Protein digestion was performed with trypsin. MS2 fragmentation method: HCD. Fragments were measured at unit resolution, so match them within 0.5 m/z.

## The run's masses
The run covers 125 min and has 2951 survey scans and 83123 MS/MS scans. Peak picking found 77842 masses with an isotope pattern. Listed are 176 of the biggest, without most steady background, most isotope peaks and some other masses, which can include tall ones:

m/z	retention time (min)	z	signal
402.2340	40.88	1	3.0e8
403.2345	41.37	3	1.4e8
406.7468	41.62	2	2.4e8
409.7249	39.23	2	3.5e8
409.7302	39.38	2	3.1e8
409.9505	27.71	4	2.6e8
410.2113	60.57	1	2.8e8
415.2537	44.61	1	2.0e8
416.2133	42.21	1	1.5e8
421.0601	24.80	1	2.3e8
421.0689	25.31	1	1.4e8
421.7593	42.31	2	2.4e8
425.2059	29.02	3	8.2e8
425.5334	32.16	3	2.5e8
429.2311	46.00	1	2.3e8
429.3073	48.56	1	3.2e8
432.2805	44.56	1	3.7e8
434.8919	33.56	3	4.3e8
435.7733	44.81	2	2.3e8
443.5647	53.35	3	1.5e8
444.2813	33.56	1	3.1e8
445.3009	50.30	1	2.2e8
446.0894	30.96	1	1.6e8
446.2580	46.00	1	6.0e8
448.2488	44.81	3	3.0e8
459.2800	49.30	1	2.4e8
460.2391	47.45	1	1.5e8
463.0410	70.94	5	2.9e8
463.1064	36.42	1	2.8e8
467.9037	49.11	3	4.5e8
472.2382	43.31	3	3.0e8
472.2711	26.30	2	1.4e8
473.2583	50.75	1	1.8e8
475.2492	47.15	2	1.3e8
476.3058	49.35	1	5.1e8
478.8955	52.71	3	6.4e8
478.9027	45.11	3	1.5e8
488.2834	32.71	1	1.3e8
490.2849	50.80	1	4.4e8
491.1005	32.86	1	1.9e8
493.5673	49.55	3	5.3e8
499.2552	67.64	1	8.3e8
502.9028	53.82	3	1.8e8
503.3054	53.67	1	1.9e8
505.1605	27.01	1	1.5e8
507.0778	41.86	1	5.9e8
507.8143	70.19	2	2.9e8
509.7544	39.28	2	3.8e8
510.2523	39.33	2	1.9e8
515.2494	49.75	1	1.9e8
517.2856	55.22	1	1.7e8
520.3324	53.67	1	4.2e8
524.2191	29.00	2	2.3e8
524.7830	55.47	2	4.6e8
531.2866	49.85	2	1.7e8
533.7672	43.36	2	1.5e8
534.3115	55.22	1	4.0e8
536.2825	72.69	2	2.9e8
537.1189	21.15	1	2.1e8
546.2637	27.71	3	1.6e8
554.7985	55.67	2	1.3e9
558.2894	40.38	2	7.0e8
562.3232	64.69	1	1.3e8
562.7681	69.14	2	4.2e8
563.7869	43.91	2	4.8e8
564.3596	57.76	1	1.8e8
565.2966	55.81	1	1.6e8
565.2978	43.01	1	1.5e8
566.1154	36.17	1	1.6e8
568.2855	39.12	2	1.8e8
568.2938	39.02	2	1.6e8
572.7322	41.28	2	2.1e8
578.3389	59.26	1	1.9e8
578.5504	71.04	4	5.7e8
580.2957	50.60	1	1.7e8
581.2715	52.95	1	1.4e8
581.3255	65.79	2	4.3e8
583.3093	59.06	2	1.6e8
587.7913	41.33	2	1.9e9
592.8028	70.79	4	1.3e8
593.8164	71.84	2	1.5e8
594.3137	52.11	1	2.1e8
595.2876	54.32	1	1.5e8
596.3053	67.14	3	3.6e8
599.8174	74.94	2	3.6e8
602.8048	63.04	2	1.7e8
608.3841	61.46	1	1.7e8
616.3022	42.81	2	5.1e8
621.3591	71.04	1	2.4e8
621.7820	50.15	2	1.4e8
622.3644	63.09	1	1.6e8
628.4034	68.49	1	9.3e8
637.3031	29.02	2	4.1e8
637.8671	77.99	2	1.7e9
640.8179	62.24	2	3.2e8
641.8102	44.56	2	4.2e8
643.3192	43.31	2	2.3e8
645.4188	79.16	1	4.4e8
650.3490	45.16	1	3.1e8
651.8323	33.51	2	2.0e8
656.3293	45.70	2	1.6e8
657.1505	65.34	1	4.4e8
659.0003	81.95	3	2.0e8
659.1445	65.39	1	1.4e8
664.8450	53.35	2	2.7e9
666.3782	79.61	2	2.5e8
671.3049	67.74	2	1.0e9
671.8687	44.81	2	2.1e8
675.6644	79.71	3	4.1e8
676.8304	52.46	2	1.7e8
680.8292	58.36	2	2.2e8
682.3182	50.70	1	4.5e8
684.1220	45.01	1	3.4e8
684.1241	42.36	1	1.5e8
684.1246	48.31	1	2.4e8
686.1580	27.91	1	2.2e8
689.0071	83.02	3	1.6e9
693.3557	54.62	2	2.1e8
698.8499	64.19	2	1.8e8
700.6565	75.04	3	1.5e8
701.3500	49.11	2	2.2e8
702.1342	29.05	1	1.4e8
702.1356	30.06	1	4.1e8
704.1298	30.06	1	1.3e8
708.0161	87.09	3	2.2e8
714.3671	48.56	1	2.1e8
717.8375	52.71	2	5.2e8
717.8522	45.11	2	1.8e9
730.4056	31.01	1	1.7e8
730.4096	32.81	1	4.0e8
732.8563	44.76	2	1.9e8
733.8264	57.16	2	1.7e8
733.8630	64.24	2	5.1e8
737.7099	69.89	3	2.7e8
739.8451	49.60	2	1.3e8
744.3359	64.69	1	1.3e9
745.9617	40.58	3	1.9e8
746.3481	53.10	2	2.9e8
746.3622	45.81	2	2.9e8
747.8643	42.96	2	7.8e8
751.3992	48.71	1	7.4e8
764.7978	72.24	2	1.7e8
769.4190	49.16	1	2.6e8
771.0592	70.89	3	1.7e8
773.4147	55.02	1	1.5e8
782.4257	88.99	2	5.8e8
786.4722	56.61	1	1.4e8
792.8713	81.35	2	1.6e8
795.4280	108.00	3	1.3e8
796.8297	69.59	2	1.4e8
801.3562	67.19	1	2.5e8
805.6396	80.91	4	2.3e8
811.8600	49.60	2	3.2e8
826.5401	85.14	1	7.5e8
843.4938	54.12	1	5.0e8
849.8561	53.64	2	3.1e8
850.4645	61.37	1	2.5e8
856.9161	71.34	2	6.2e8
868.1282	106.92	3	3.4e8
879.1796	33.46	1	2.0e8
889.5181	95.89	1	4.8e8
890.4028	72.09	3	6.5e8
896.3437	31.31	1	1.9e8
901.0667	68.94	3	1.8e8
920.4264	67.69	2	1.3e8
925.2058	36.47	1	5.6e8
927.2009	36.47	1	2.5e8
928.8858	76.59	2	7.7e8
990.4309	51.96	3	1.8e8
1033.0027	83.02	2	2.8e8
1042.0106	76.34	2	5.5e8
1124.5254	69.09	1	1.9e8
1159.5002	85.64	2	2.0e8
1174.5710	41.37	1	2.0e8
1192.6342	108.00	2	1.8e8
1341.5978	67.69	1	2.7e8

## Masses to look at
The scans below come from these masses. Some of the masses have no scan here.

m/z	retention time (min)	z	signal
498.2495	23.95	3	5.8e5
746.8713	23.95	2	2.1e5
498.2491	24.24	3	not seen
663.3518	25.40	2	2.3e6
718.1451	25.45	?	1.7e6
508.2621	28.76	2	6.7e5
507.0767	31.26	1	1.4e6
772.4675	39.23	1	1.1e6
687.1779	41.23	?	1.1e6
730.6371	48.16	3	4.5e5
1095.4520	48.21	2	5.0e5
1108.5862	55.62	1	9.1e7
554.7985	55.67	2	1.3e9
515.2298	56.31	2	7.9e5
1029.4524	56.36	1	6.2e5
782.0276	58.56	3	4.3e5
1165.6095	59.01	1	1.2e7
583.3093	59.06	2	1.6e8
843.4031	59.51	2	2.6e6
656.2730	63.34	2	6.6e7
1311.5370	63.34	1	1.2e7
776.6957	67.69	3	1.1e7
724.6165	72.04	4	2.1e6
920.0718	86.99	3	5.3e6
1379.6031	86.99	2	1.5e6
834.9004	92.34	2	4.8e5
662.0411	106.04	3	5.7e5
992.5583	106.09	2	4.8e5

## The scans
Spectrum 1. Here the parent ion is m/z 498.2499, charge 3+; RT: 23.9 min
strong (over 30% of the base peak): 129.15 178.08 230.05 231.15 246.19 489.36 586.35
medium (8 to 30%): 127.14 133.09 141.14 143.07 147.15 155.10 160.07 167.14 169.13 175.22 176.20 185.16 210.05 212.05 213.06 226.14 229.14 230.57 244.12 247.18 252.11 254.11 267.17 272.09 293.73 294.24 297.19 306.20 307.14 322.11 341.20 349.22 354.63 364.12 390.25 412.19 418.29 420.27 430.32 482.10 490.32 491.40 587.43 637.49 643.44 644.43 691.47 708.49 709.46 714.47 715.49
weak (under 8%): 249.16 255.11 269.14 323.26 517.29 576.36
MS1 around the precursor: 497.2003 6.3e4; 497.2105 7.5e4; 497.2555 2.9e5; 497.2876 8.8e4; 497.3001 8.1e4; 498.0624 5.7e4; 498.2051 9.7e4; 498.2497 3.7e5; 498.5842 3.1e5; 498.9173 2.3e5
First choice: C(cam)KPPPGAAAGPAGDAR
Reliability: 99%
Assigned peaks: 246.19 y2 | 586.35 y6 | 489.36 y5 | 643.44 y7 | 714.47 y8 | 175.22 y1 | 708.49 b7 | 418.29 y4 | 587.43 y6 isotope | 715.49 y8 isotope | 691.47 b7-NH3 | 390.25 b8++ | 709.46 b7 isotope | 644.43 y7 isotope | 637.49 b6 | 490.32 y5 isotope

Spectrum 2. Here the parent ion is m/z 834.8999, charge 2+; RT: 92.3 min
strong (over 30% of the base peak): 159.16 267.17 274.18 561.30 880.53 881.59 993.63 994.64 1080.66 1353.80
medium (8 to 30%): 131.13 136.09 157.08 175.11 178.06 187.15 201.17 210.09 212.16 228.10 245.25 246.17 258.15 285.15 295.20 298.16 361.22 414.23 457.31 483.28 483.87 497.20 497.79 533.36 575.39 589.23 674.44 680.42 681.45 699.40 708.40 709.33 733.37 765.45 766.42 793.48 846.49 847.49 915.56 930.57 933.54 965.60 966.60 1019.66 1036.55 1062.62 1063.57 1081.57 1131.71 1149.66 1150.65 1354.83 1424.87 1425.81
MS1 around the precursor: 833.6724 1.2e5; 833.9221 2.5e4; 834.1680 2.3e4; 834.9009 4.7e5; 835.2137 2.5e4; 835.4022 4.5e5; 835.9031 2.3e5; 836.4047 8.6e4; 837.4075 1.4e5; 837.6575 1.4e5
First choice: FFEHFGDLSSADAIL
Reliability: 99%
Assigned peaks: 880.53 b7 | 993.63 b8 | 994.64 b8 isotope | 1353.80 b12 | 881.59 b7 isotope | 1080.66 b9 | 561.30 b4 | 267.17 a2 | 245.25 y2 | 1354.83 b12 isotope | 1424.87 b13 | 1062.62 b9-H2O | 708.40 b5 | 680.42 a5 | 1149.66 b10-H2O | 765.45 b6 | 1150.65 b10-H2O isotope | 1081.57 b9 isotope | 1425.81 b13 isotope | 533.36 a4 | 589.23 y6 | 1063.57 b9-H2O isotope | 295.20 b2 | 709.33 b5 isotope | 766.42 b6 isotope

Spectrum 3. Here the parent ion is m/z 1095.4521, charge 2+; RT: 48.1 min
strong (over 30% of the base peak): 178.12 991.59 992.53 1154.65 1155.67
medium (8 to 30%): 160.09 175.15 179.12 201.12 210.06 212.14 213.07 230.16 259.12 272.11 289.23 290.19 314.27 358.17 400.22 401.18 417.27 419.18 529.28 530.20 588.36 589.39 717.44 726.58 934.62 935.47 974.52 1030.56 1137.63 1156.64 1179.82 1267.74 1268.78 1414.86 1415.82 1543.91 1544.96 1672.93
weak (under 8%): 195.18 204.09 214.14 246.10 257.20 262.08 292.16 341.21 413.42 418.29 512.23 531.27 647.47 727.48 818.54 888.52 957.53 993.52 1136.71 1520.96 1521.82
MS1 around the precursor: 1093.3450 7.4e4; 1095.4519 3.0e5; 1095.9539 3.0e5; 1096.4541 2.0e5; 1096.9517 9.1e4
First choice: TQQC(cam)EEFIYGGC(cam)EGNQNR
Reliability: 99%
Assigned peaks: 1154.65 y10 | 991.59 y9 | 1155.67 y10 isotope | 992.53 y9 isotope | 588.36 y5 | 1267.74 y11 | 934.62 y8 | 230.16 b2 | 1414.86 y12 | 1268.78 y11 isotope | 213.07 b2-NH3 | 175.15 y1 | 1415.82 y12 isotope | 1137.63 y10-NH3 | 935.47 y8 isotope | 289.23 y2 | 974.52 y9-NH3 | 717.44 y6 | 400.22 y3-NH3 | 1544.96 y13 isotope | 589.39 y5 isotope | 417.27 y3 | 1543.91 y13 | 358.17 b3 | 1672.93 y14 | 212.14 b2-H2O | 341.21 b3-NH3 | 1136.71 y10-H2O | 647.47 b5

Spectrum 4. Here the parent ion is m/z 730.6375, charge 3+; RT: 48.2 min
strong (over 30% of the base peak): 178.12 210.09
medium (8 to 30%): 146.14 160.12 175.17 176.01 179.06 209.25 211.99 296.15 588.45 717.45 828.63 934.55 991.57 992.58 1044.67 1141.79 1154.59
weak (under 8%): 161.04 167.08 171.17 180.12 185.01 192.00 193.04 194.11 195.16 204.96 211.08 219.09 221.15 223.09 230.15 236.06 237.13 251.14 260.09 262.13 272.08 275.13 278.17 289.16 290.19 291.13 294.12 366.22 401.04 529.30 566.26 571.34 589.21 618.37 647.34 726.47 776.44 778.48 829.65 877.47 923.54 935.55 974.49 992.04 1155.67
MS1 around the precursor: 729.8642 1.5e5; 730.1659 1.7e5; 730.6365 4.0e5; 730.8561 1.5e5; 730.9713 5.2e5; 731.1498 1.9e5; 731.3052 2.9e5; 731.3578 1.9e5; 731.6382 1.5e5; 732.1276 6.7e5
Same neutral mass as scan 3, in a different charge state and at about the same time. Recurring here: that scan's b5, y1, y5, y6, y8, y9 and y10.
First choice: TQQC(cam)EEFIYGGC(cam)EGNQNR
Reliability: 99%
Assigned peaks: 588.45 y5 | 991.57 y9 | 209.25 y3++ | 1154.59 y10 | 717.45 y6 | 934.55 y8 | 175.17 y1 | 1155.67 y10 isotope | 923.54 b7 | 974.49 y9-NH3 | 776.44 b6 | 935.55 y8 isotope | 877.47 y7 | 647.34 b5

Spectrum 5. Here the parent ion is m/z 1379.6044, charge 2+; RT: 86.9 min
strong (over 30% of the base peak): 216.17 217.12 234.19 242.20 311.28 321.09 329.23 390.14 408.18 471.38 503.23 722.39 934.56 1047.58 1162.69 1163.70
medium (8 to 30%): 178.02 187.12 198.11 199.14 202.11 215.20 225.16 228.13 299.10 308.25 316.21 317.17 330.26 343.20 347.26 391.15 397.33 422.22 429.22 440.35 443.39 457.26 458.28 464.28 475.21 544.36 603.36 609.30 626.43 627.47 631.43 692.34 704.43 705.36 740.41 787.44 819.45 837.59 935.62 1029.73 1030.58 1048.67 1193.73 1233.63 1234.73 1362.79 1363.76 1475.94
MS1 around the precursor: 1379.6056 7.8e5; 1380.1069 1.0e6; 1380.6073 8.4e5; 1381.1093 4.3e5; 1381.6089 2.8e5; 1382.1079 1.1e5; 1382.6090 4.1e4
First choice: C(cam)C(cam)SINSPPLYC(cam)SSEIDAEINTLQS
Reliability: 90%
Assigned peaks: 408.18 b3 | 321.09 b2 | 390.14 b3-H2O | 503.23 b4-H2O | 234.19 y2 | 722.39 b6 | 704.43 b6-H2O | 347.26 y3 | 1029.73 b9 | 787.44 y7-NH3 | 544.36 y5-H2O | 391.15 b3-H2O isotope | 819.45 b7 | 1030.58 b9 isotope

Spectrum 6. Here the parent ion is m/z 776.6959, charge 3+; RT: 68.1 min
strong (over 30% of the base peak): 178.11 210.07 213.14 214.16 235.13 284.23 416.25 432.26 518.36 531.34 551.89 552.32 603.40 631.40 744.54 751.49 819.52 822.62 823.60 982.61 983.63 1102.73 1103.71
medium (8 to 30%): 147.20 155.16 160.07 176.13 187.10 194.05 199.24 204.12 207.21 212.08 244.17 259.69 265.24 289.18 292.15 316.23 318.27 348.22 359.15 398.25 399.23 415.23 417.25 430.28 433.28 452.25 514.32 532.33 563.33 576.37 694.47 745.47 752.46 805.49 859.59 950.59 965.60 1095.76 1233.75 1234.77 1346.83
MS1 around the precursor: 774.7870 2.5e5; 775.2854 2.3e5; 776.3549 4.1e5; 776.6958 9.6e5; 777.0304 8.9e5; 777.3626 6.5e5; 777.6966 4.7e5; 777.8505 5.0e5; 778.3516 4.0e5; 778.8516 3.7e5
First choice: PGEPHLIDQDMLC(cam)AGYVNGNK
Reliability: 99%
Assigned peaks: 551.89 b10++ | 284.23 b3 | 1102.73 b10 | 822.62 y8 | 982.61 y9 | 432.26 y4 | 751.49 y7 | 1103.71 b10 isotope | 744.54 b7 | 631.40 b6 | 983.63 y9 isotope | 823.60 y8 isotope | 531.34 y5 | 518.36 b5 | 752.46 y7 isotope | 1233.75 b11 | 318.27 y3 | 244.17 y2-NH3 | 155.16 b2 | 433.28 y4 isotope | 1095.76 y10 | 859.59 b8 | 415.23 y4-NH3 | 694.47 y6 | 316.23 b6++ | 430.28 b8++ | 514.32 y5-NH3 | 965.60 y17-H2O++ or y9-NH3 | 259.69 b5++ | 147.20 y1 | 805.49 y8-NH3 | 1346.83 b12 | 1234.77 b11 isotope

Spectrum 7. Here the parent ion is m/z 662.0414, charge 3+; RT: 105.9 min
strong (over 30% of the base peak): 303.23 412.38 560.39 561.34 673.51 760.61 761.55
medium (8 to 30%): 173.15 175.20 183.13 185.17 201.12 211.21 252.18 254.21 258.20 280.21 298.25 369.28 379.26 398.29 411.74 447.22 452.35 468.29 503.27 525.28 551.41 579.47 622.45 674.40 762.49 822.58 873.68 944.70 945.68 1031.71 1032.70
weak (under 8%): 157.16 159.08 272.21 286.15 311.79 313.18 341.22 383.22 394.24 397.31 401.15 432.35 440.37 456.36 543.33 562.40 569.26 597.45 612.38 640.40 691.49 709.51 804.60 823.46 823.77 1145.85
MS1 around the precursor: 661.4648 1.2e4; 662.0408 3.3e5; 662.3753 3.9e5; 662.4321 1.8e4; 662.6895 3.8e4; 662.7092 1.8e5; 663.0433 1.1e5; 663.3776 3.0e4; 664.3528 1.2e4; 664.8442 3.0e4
First choice: LSPLSVATALSALSLGAEQR
Reliability: 99%
Assigned peaks: 560.39 y5 | 760.61 y7 | 303.23 y2 | 761.55 y7 isotope | 673.51 y6 | 561.34 y5 isotope | 173.15 a2 | 1031.71 y10 | 822.58 b9-H2O | 201.12 b2 | 298.25 b3 | 183.13 b2-H2O | 1032.70 y10 isotope | 503.27 y4 | 873.68 y8 | 175.20 y1 | 944.70 y9 | 280.21 b3-H2O | 674.40 y6 isotope | 252.18 y4++ | 579.47 b6-H2O | 543.33 y5-NH3 | 157.16 y1-H2O | 432.35 y3 | 597.45 b6 | 823.46 b9-H2O isotope

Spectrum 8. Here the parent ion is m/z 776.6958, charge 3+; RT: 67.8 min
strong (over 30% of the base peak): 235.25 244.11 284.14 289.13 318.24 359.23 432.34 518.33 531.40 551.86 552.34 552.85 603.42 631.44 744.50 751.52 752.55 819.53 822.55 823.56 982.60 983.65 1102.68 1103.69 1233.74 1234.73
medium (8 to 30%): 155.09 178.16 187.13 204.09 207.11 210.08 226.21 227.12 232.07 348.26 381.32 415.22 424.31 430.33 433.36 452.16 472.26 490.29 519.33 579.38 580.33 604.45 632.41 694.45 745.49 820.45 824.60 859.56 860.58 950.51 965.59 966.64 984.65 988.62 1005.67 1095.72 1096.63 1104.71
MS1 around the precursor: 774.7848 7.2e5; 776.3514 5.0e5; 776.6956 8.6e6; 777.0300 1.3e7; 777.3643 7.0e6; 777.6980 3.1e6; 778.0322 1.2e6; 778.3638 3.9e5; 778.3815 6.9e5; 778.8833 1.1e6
The same precursor as scan 6 and at about the same time. Shared peaks include that scan's y3, y4, y5, y6, y7, y8, y9 and y10.
First choice: PGEPHLIDQDMLC(cam)AGYVNGNK
Reliability: 99%
Assigned peaks: 982.60 y9 | 751.52 y7 | 551.86 b10++ | 1102.68 b10 | 822.55 y8 | 983.65 y9 isotope | 432.34 y4 | 531.40 y5 | 744.50 b7 | 631.44 b6 | 752.55 y7 isotope | 518.33 b5 | 284.14 b3 | 1233.74 b11 | 318.24 y3 | 1095.72 y10 | 694.45 y6 | 433.36 y4 isotope | 745.49 b7 isotope | 415.22 y4-NH3 | 632.41 b6 isotope | 965.59 y17-H2O++ or y9-NH3 | 519.33 b5 isotope | 859.56 b8 | 1096.63 y10 isotope | 155.09 b2 | 381.32 b4 | 430.33 b8++

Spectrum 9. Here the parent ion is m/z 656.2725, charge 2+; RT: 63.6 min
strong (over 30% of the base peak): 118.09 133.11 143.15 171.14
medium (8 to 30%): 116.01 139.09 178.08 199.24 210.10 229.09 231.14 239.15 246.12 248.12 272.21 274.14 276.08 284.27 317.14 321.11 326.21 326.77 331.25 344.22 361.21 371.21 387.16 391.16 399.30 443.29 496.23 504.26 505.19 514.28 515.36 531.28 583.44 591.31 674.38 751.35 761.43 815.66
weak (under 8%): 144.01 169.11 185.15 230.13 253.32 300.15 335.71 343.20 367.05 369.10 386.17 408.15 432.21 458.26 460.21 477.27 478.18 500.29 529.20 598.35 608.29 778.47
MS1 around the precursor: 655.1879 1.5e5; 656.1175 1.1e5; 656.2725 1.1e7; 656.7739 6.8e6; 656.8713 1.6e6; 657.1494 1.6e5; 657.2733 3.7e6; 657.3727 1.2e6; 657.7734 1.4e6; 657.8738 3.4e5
First choice: AVLDDC(cam)SC(cam)C(cam)LV
Reliability: 99%
Assigned peaks: 143.15 a2 | 171.14 b2 | 118.09 y1 | 231.14 y2 | 761.43 b7 | 514.28 b5 | 674.38 b6 | 391.16 y3 | 284.27 b3 | 496.23 b5-H2O | 371.21 a4 | 399.30 b4

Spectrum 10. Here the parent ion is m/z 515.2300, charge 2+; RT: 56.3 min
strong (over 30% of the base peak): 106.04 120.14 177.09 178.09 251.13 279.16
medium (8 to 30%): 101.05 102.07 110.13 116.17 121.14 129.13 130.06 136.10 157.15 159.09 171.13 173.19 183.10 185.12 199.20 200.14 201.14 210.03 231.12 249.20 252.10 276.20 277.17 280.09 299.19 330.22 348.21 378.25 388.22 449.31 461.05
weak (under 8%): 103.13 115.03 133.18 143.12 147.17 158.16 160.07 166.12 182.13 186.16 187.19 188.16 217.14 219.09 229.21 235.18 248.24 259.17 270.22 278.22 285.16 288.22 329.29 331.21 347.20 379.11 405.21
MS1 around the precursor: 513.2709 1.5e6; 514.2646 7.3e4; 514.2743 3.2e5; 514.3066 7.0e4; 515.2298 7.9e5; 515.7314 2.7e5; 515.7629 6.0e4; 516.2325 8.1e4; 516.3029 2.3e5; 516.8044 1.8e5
First choice: DYVAQFEAS
Reliability: 95%
Assigned peaks: 251.13 a2 | 120.14 imm. F | 279.16 b2 | 106.04 y1 | 177.09 y2 | 378.25 b3 | 136.10 imm. Y | 449.31 b4 | 379.11 b3 isotope | 288.22 y3-H2O

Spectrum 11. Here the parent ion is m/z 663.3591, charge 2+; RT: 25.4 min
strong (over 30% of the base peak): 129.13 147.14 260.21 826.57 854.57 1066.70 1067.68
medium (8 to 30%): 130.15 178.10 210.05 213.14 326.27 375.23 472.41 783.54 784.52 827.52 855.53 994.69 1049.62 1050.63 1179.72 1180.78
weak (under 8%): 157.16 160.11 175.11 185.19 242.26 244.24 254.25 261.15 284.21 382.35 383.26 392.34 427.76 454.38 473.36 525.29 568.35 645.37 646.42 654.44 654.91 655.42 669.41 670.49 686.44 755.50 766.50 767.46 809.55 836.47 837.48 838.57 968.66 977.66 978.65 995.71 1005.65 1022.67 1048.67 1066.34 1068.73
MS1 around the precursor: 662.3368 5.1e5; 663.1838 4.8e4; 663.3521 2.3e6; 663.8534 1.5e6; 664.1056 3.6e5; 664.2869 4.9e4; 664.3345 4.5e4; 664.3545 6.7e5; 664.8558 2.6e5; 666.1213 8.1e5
First choice: no confident match

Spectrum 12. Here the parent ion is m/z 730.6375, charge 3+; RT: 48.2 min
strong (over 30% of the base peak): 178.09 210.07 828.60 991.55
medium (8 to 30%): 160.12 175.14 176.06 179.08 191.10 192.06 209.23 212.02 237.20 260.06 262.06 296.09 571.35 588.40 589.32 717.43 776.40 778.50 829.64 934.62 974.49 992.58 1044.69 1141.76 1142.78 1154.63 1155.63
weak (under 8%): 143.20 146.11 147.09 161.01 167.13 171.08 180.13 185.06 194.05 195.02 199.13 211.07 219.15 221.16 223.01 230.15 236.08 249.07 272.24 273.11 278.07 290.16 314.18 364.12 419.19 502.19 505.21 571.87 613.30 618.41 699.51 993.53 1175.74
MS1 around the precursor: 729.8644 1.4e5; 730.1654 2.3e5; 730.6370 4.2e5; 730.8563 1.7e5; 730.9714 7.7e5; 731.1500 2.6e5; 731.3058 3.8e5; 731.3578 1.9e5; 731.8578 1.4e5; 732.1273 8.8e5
The same precursor as scan 4 and at about the same time. Recurring here: that scan's b6, y1, y3++, y5, y6, y8, y9 and y10.
First choice: TQQC(cam)EEFIYGGC(cam)EGNQNR
Reliability: 99%
Assigned peaks: 991.55 y9 | 588.40 y5 | 1154.63 y10 | 992.58 y9 isotope | 1155.63 y10 isotope | 934.62 y8 | 175.14 y1 | 776.40 b6 | 209.23 y3++ | 717.43 y6 | 571.35 y5-NH3 | 974.49 y9-NH3 | 589.32 y5 isotope | 272.24 y2-NH3 | 230.15 b2

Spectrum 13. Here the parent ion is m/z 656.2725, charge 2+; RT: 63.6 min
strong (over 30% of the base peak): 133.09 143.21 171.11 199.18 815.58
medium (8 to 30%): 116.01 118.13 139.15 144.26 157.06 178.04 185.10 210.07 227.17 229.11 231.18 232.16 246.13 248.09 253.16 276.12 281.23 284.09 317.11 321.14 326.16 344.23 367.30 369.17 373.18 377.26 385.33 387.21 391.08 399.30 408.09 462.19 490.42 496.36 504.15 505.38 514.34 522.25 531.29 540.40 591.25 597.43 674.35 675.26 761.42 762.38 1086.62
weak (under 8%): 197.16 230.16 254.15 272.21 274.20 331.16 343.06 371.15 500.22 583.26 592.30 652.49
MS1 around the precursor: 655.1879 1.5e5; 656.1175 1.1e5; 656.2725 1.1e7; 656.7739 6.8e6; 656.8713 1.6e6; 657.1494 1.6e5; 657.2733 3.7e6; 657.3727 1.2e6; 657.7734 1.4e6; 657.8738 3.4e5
The same precursor as scan 9 and at about the same time. The peaks in common include scan 9's b3, b4, b5, b6, b7, y1, y2 and y3.
First choice: AVLDDC(cam)SC(cam)C(cam)LV
Reliability: 99%
Assigned peaks: 143.21 a2 | 171.11 b2 | 391.08 y3 | 118.13 y1 | 514.34 b5 | 674.35 b6 | 231.18 y2 | 373.18 y3-H2O | 399.30 b4 | 675.26 b6 isotope | 761.42 b7 | 284.09 b3 | 371.15 a4

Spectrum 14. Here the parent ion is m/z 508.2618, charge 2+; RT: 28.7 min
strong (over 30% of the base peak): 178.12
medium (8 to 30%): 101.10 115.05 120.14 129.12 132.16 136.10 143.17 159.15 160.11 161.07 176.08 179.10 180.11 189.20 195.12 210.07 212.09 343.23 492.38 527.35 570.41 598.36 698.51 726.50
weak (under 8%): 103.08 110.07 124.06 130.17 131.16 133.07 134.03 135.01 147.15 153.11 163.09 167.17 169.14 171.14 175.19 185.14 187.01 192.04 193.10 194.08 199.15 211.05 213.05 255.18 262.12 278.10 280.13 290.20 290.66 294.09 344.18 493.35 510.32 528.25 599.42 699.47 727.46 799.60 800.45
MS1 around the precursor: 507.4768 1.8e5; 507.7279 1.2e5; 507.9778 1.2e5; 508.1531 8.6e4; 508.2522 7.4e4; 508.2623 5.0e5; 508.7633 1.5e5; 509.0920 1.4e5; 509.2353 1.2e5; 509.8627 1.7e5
First choice: RADPSAQTGI
Reliability: 99%
Assigned peaks: 343.23 b3 | 129.12 a1 | 726.50 b7 | 527.35 b5 | 189.20 y2 | 132.16 y1 | 598.36 b6 | 570.41 a6 | 727.46 b7 isotope | 599.42 b6 isotope | 171.14 y2-H2O | 290.20 y3 | 528.25 b5 isotope | 510.32 b5-NH3

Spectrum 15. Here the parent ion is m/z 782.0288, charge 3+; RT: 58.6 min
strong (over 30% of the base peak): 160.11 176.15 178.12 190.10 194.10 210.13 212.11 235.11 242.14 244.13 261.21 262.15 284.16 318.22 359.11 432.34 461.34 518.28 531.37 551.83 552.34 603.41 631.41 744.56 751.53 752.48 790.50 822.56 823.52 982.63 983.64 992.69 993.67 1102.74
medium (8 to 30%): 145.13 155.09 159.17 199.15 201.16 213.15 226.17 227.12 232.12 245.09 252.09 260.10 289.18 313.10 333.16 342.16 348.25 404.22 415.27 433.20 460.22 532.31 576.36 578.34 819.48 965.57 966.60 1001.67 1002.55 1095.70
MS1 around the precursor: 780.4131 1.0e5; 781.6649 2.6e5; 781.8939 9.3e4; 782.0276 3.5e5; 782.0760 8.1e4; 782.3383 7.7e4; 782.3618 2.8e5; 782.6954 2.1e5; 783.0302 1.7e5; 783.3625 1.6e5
Against scan 6, this peptide measures about 16.00 Da heavier. Shared peaks include that scan's b7, b10, b10++, y3, y4, y5, y7 and y8.
First choice: PGEPHLIDQDM(ox)LC(cam)AGYVNGNK
Reliability: 99%
Assigned peaks: 822.56 y8 | 751.53 y7 | 432.34 y4 | 551.83 b10++ | 982.63 y17++ or y9 | 744.56 b7 | 261.21 y2 | 823.52 y8 isotope | 518.28 b5 | 284.16 b3 | 318.22 y3 | 631.41 b6 | 531.37 y5 | 1102.74 b10 | 752.48 y7 isotope | 1095.70 y10 or y19++ | 965.57 y9-NH3 | 155.09 b2 | 433.20 y4 isotope | 415.27 y4-NH3

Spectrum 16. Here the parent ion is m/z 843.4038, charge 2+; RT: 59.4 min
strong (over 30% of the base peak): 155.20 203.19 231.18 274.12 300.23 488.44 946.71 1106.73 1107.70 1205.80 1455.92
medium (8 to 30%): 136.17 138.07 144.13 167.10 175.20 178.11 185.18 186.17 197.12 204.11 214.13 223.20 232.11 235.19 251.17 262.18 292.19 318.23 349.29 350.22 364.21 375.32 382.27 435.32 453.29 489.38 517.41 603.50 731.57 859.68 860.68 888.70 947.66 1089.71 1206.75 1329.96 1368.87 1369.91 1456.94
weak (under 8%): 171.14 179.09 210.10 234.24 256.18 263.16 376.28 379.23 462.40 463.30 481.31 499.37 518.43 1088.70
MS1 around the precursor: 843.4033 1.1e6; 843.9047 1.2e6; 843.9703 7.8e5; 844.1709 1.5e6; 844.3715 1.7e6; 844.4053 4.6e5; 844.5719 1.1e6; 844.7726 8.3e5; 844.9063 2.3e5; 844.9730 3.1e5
First choice: VMSYVC(cam)SQQDILSR
Reliability: 99%
Assigned peaks: 1106.73 y9 | 946.71 y8 | 1205.80 y10 | 1107.70 y9 isotope | 203.19 a2 | 488.44 y4 | 1455.92 y12 | 231.18 b2 | 300.23 b3-H2O | 1206.75 y10 isotope | 136.17 imm. Y | 947.66 y8 isotope | 375.32 y3 | 318.23 b3 | 1456.94 y12 isotope | 175.20 y1 | 859.68 y7 | 603.50 y5 | 1368.87 y11 | 262.18 y2 | 1089.71 y9-NH3 | 731.57 y6 | 453.29 a4 | 860.68 y7 isotope | 1369.91 y11 isotope | 489.38 y4 isotope | 463.30 b4-H2O | 481.31 b4 | 376.28 y3 isotope | 1088.70 y9-H2O

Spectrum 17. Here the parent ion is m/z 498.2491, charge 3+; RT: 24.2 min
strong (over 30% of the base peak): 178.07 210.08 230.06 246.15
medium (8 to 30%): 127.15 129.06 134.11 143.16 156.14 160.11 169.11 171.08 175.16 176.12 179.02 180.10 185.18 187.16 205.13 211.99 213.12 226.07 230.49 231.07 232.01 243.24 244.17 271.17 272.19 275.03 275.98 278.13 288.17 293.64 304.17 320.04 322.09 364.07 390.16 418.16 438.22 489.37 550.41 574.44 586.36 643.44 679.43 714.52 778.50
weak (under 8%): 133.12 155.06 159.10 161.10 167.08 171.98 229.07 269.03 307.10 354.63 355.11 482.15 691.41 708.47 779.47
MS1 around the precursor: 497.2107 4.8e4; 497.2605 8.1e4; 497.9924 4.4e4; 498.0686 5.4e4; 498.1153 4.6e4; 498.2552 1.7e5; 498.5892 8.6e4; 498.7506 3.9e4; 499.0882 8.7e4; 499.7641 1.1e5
The same precursor as scan 1 and at about the same time. The peaks in common include scan 1's b8++, y1, y2, y4, y5, y6, y7 and y8.
First choice: C(cam)KPPPGAAAGPAGDAR
Reliability: 99%
Assigned peaks: 210.08 y4++ | 246.15 y2 | 272.19 b2-NH3 | 586.36 y6 | 175.16 y1 | 489.37 y5 | 390.16 b8++ | 418.16 y4 | 271.17 b2-H2O | 714.52 y8 | 643.44 y7 | 133.12 a1 | 354.63 b7++ | 708.47 b7 | 691.41 b7-NH3

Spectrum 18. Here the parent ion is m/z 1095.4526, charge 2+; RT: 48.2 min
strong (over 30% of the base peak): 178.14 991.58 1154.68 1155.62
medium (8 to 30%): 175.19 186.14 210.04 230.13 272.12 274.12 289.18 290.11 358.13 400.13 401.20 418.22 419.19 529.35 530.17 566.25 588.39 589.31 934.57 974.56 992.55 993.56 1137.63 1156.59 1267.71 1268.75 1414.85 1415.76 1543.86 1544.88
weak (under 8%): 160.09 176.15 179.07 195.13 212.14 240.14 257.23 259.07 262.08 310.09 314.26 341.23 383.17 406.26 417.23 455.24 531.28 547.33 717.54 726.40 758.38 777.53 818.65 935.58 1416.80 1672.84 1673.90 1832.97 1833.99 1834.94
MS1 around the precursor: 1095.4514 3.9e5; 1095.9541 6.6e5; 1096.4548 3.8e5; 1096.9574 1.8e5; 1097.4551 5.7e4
The same neutral mass as scan 4, at another charge and at about the same time. Shared peaks include that scan's y1, y5, y6, y8, y9 and y10.
First choice: TQQC(cam)EEFIYGGC(cam)EGNQNR
Reliability: 99%
Assigned peaks: 1154.68 y10 | 991.58 y9 | 1155.62 y10 isotope | 992.55 y9 isotope | 588.39 y5 | 1414.85 y12 | 230.13 b2 | 1267.71 y11 | 1137.63 y10-NH3 | 1268.75 y11 isotope | 1544.88 y13 isotope | 289.18 y2 | 934.57 y8 | 175.19 y1 | 1543.86 y13 | 1415.76 y12 isotope | 358.13 b3 | 974.56 y9-NH3 | 589.31 y5 isotope | 212.14 b2-H2O | 1832.97 y15 | 935.58 y8 isotope | 758.38 b6-H2O | 341.23 b3-NH3 | 717.54 y6 | 1673.90 y14 isotope | 1672.84 y14 | 1833.99 y15 isotope | 417.23 y3

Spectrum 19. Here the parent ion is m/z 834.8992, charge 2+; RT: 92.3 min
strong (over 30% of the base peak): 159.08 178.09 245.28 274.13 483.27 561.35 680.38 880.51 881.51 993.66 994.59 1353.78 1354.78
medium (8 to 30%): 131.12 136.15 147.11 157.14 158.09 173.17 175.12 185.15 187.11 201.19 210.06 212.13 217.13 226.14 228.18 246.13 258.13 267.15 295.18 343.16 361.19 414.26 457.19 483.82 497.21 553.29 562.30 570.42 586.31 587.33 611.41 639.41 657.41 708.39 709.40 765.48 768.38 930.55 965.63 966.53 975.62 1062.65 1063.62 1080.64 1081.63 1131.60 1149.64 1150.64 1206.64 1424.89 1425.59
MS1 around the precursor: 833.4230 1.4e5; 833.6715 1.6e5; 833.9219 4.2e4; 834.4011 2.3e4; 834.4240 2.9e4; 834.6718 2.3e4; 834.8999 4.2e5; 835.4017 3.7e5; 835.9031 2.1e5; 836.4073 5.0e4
Same precursor as scan 2 and at about the same time. Recurring here: scan 2's b5, b6, b7, b8, b9, b12, b13 and y2.
First choice: FFEHFGDLSSADAIL
Reliability: 99%
Assigned peaks: 880.51 b7 | 993.66 b8 | 1353.78 b12 | 881.51 b7 isotope | 1354.78 b12 isotope | 561.35 b4 | 245.28 y2 | 994.59 b8 isotope | 680.38 a5 | 267.15 a2 | 1062.65 b9-H2O | 708.39 b5 | 1080.64 b9 | 1149.64 b10-H2O | 1424.89 b13 | 765.48 b6 | 709.40 b5 isotope | 295.18 b2 | 975.62 b8-H2O | 1150.64 b10-H2O isotope | 1063.62 b9-H2O isotope | 562.30 b4 isotope

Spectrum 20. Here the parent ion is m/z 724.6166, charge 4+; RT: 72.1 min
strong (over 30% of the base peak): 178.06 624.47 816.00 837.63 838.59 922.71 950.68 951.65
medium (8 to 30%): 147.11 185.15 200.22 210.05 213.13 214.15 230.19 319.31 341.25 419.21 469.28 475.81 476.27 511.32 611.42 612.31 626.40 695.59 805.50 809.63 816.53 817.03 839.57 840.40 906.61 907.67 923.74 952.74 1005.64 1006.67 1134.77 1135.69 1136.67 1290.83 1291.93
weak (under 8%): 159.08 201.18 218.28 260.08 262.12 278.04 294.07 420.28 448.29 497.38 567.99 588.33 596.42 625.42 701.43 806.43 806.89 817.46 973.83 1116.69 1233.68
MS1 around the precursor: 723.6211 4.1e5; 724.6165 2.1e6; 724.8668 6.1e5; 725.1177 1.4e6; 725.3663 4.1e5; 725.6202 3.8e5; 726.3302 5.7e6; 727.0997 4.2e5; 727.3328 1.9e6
First choice: RPQELVNLLSDPDQGVEVTGHYETAK
Reliability: 99%
Assigned peaks: 837.63 b7 | 838.59 b7 isotope | 950.68 b8 | 624.47 b5 | 922.71 a8 | 951.65 b8 isotope | 816.00 y15++ | 805.50 y7 | 511.32 b4 | 906.61 y8 | 1290.83 y12 | 611.42 y5 | 1005.64 y9 | 147.11 y1 | 907.67 y8 isotope | 809.63 a7 | 1291.93 y12 isotope | 475.81 b8++ | 319.31 y3 | 200.22 y2-H2O | 695.59 a6 | 218.28 y2 | 806.43 y7 isotope | 567.99 y10++ | 625.42 b5 isotope | 1233.68 y11 | 1116.69 y10-H2O | 596.42 a5 | 973.83 y18++ | 448.29 y4

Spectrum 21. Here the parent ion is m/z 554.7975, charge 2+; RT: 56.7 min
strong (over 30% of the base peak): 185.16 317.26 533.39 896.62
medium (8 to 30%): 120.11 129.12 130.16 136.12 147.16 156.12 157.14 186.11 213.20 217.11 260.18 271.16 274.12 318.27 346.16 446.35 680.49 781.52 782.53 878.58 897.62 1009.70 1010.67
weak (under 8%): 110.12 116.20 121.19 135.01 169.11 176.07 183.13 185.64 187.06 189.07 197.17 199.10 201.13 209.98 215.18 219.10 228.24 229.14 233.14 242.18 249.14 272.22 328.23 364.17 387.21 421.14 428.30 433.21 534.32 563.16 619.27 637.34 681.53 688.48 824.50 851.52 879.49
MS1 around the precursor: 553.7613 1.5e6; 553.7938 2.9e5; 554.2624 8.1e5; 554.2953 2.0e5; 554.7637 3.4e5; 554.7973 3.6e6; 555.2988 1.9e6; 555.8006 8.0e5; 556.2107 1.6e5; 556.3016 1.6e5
First choice: VLDTFSEGLK
Reliability: 99%
Assigned peaks: 185.16 a2 | 896.62 y8 | 317.26 y3 | 533.39 y5 | 781.52 y7 | 897.62 y8 isotope | 120.11 imm. F | 129.12 y1-H2O | 213.20 b2 | 1009.70 y9 | 147.16 y1 | 680.49 y6 | 878.58 y8-H2O | 446.35 y4 | 1010.67 y9 isotope | 782.53 y7 isotope | 260.18 y2 | 328.23 b3 | 534.32 y5 isotope | 242.18 y2-H2O | 681.53 y6 isotope | 428.30 y4-H2O

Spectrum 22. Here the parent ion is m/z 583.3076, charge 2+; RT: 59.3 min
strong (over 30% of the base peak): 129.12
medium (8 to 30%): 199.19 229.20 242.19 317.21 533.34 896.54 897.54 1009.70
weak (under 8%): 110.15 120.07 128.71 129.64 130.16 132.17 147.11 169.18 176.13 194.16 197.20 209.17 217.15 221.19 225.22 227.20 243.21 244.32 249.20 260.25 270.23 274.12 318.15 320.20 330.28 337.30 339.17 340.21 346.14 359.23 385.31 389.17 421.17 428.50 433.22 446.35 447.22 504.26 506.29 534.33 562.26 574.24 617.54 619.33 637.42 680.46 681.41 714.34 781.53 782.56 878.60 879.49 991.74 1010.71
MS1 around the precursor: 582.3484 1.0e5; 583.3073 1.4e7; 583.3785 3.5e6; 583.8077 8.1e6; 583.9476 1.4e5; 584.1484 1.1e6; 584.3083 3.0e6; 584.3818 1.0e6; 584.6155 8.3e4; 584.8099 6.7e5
Compared with scan 21, the neutral mass is about 57.02 Da heavier. Recurring here: scan 21's y2, y3, y4, y5, y6, y7, y8 and y9. Moved by the same mass: that scan's b3 to 385.31.
First choice: (cam)-VLDTFSEGLK
Reliability: 85%
Assigned peaks: 129.12 a1 | 242.19 a2 or y2-H2O | 896.54 y8 | 317.21 y3 | 533.34 y5 | 1009.70 y9 | 897.54 y8 isotope | 781.53 y7 | 147.11 y1 | 680.46 y6 | 120.07 imm. F | 446.35 y4 | 1010.71 y9 isotope | 534.33 y5 isotope | 879.49 y8-NH3 | 260.25 y2 | 385.31 b3 | 782.56 y7 isotope | 681.41 y6 isotope | 447.22 y4 isotope

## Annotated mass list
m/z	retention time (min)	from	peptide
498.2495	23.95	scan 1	C(cam)KPPPGAAAGPAGDAR
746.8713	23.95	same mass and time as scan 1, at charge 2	C(cam)KPPPGAAAGPAGDAR
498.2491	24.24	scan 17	C(cam)KPPPGAAAGPAGDAR
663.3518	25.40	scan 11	not assigned
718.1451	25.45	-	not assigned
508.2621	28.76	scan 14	RADPSAQTGI
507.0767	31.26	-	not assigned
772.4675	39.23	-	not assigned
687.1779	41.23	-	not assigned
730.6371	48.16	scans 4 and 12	TQQC(cam)EEFIYGGC(cam)EGNQNR
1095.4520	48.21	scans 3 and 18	TQQC(cam)EEFIYGGC(cam)EGNQNR
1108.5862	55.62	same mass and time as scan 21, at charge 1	VLDTFSEGLK
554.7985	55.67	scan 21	VLDTFSEGLK
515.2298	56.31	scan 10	DYVAQFEAS
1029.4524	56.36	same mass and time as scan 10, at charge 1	DYVAQFEAS
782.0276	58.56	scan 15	PGEPHLIDQDM(ox)LC(cam)AGYVNGNK
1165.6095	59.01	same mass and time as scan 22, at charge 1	(cam)-VLDTFSEGLK
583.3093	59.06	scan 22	(cam)-VLDTFSEGLK
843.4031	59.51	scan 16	VMSYVC(cam)SQQDILSR
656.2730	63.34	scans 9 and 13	AVLDDC(cam)SC(cam)C(cam)LV
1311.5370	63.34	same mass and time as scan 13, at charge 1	AVLDDC(cam)SC(cam)C(cam)LV
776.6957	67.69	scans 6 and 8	PGEPHLIDQDMLC(cam)AGYVNGNK
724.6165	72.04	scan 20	RPQELVNLLSDPDQGVEVTGHYETAK
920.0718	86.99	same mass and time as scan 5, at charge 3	C(cam)C(cam)SINSPPLYC(cam)SSEIDAEINTLQS
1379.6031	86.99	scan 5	C(cam)C(cam)SINSPPLYC(cam)SSEIDAEINTLQS
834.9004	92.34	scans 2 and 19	FFEHFGDLSSADAIL
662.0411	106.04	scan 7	LSPLSVATALSALSLGAEQR
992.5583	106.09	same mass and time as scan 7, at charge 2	LSPLSVATALSALSLGAEQR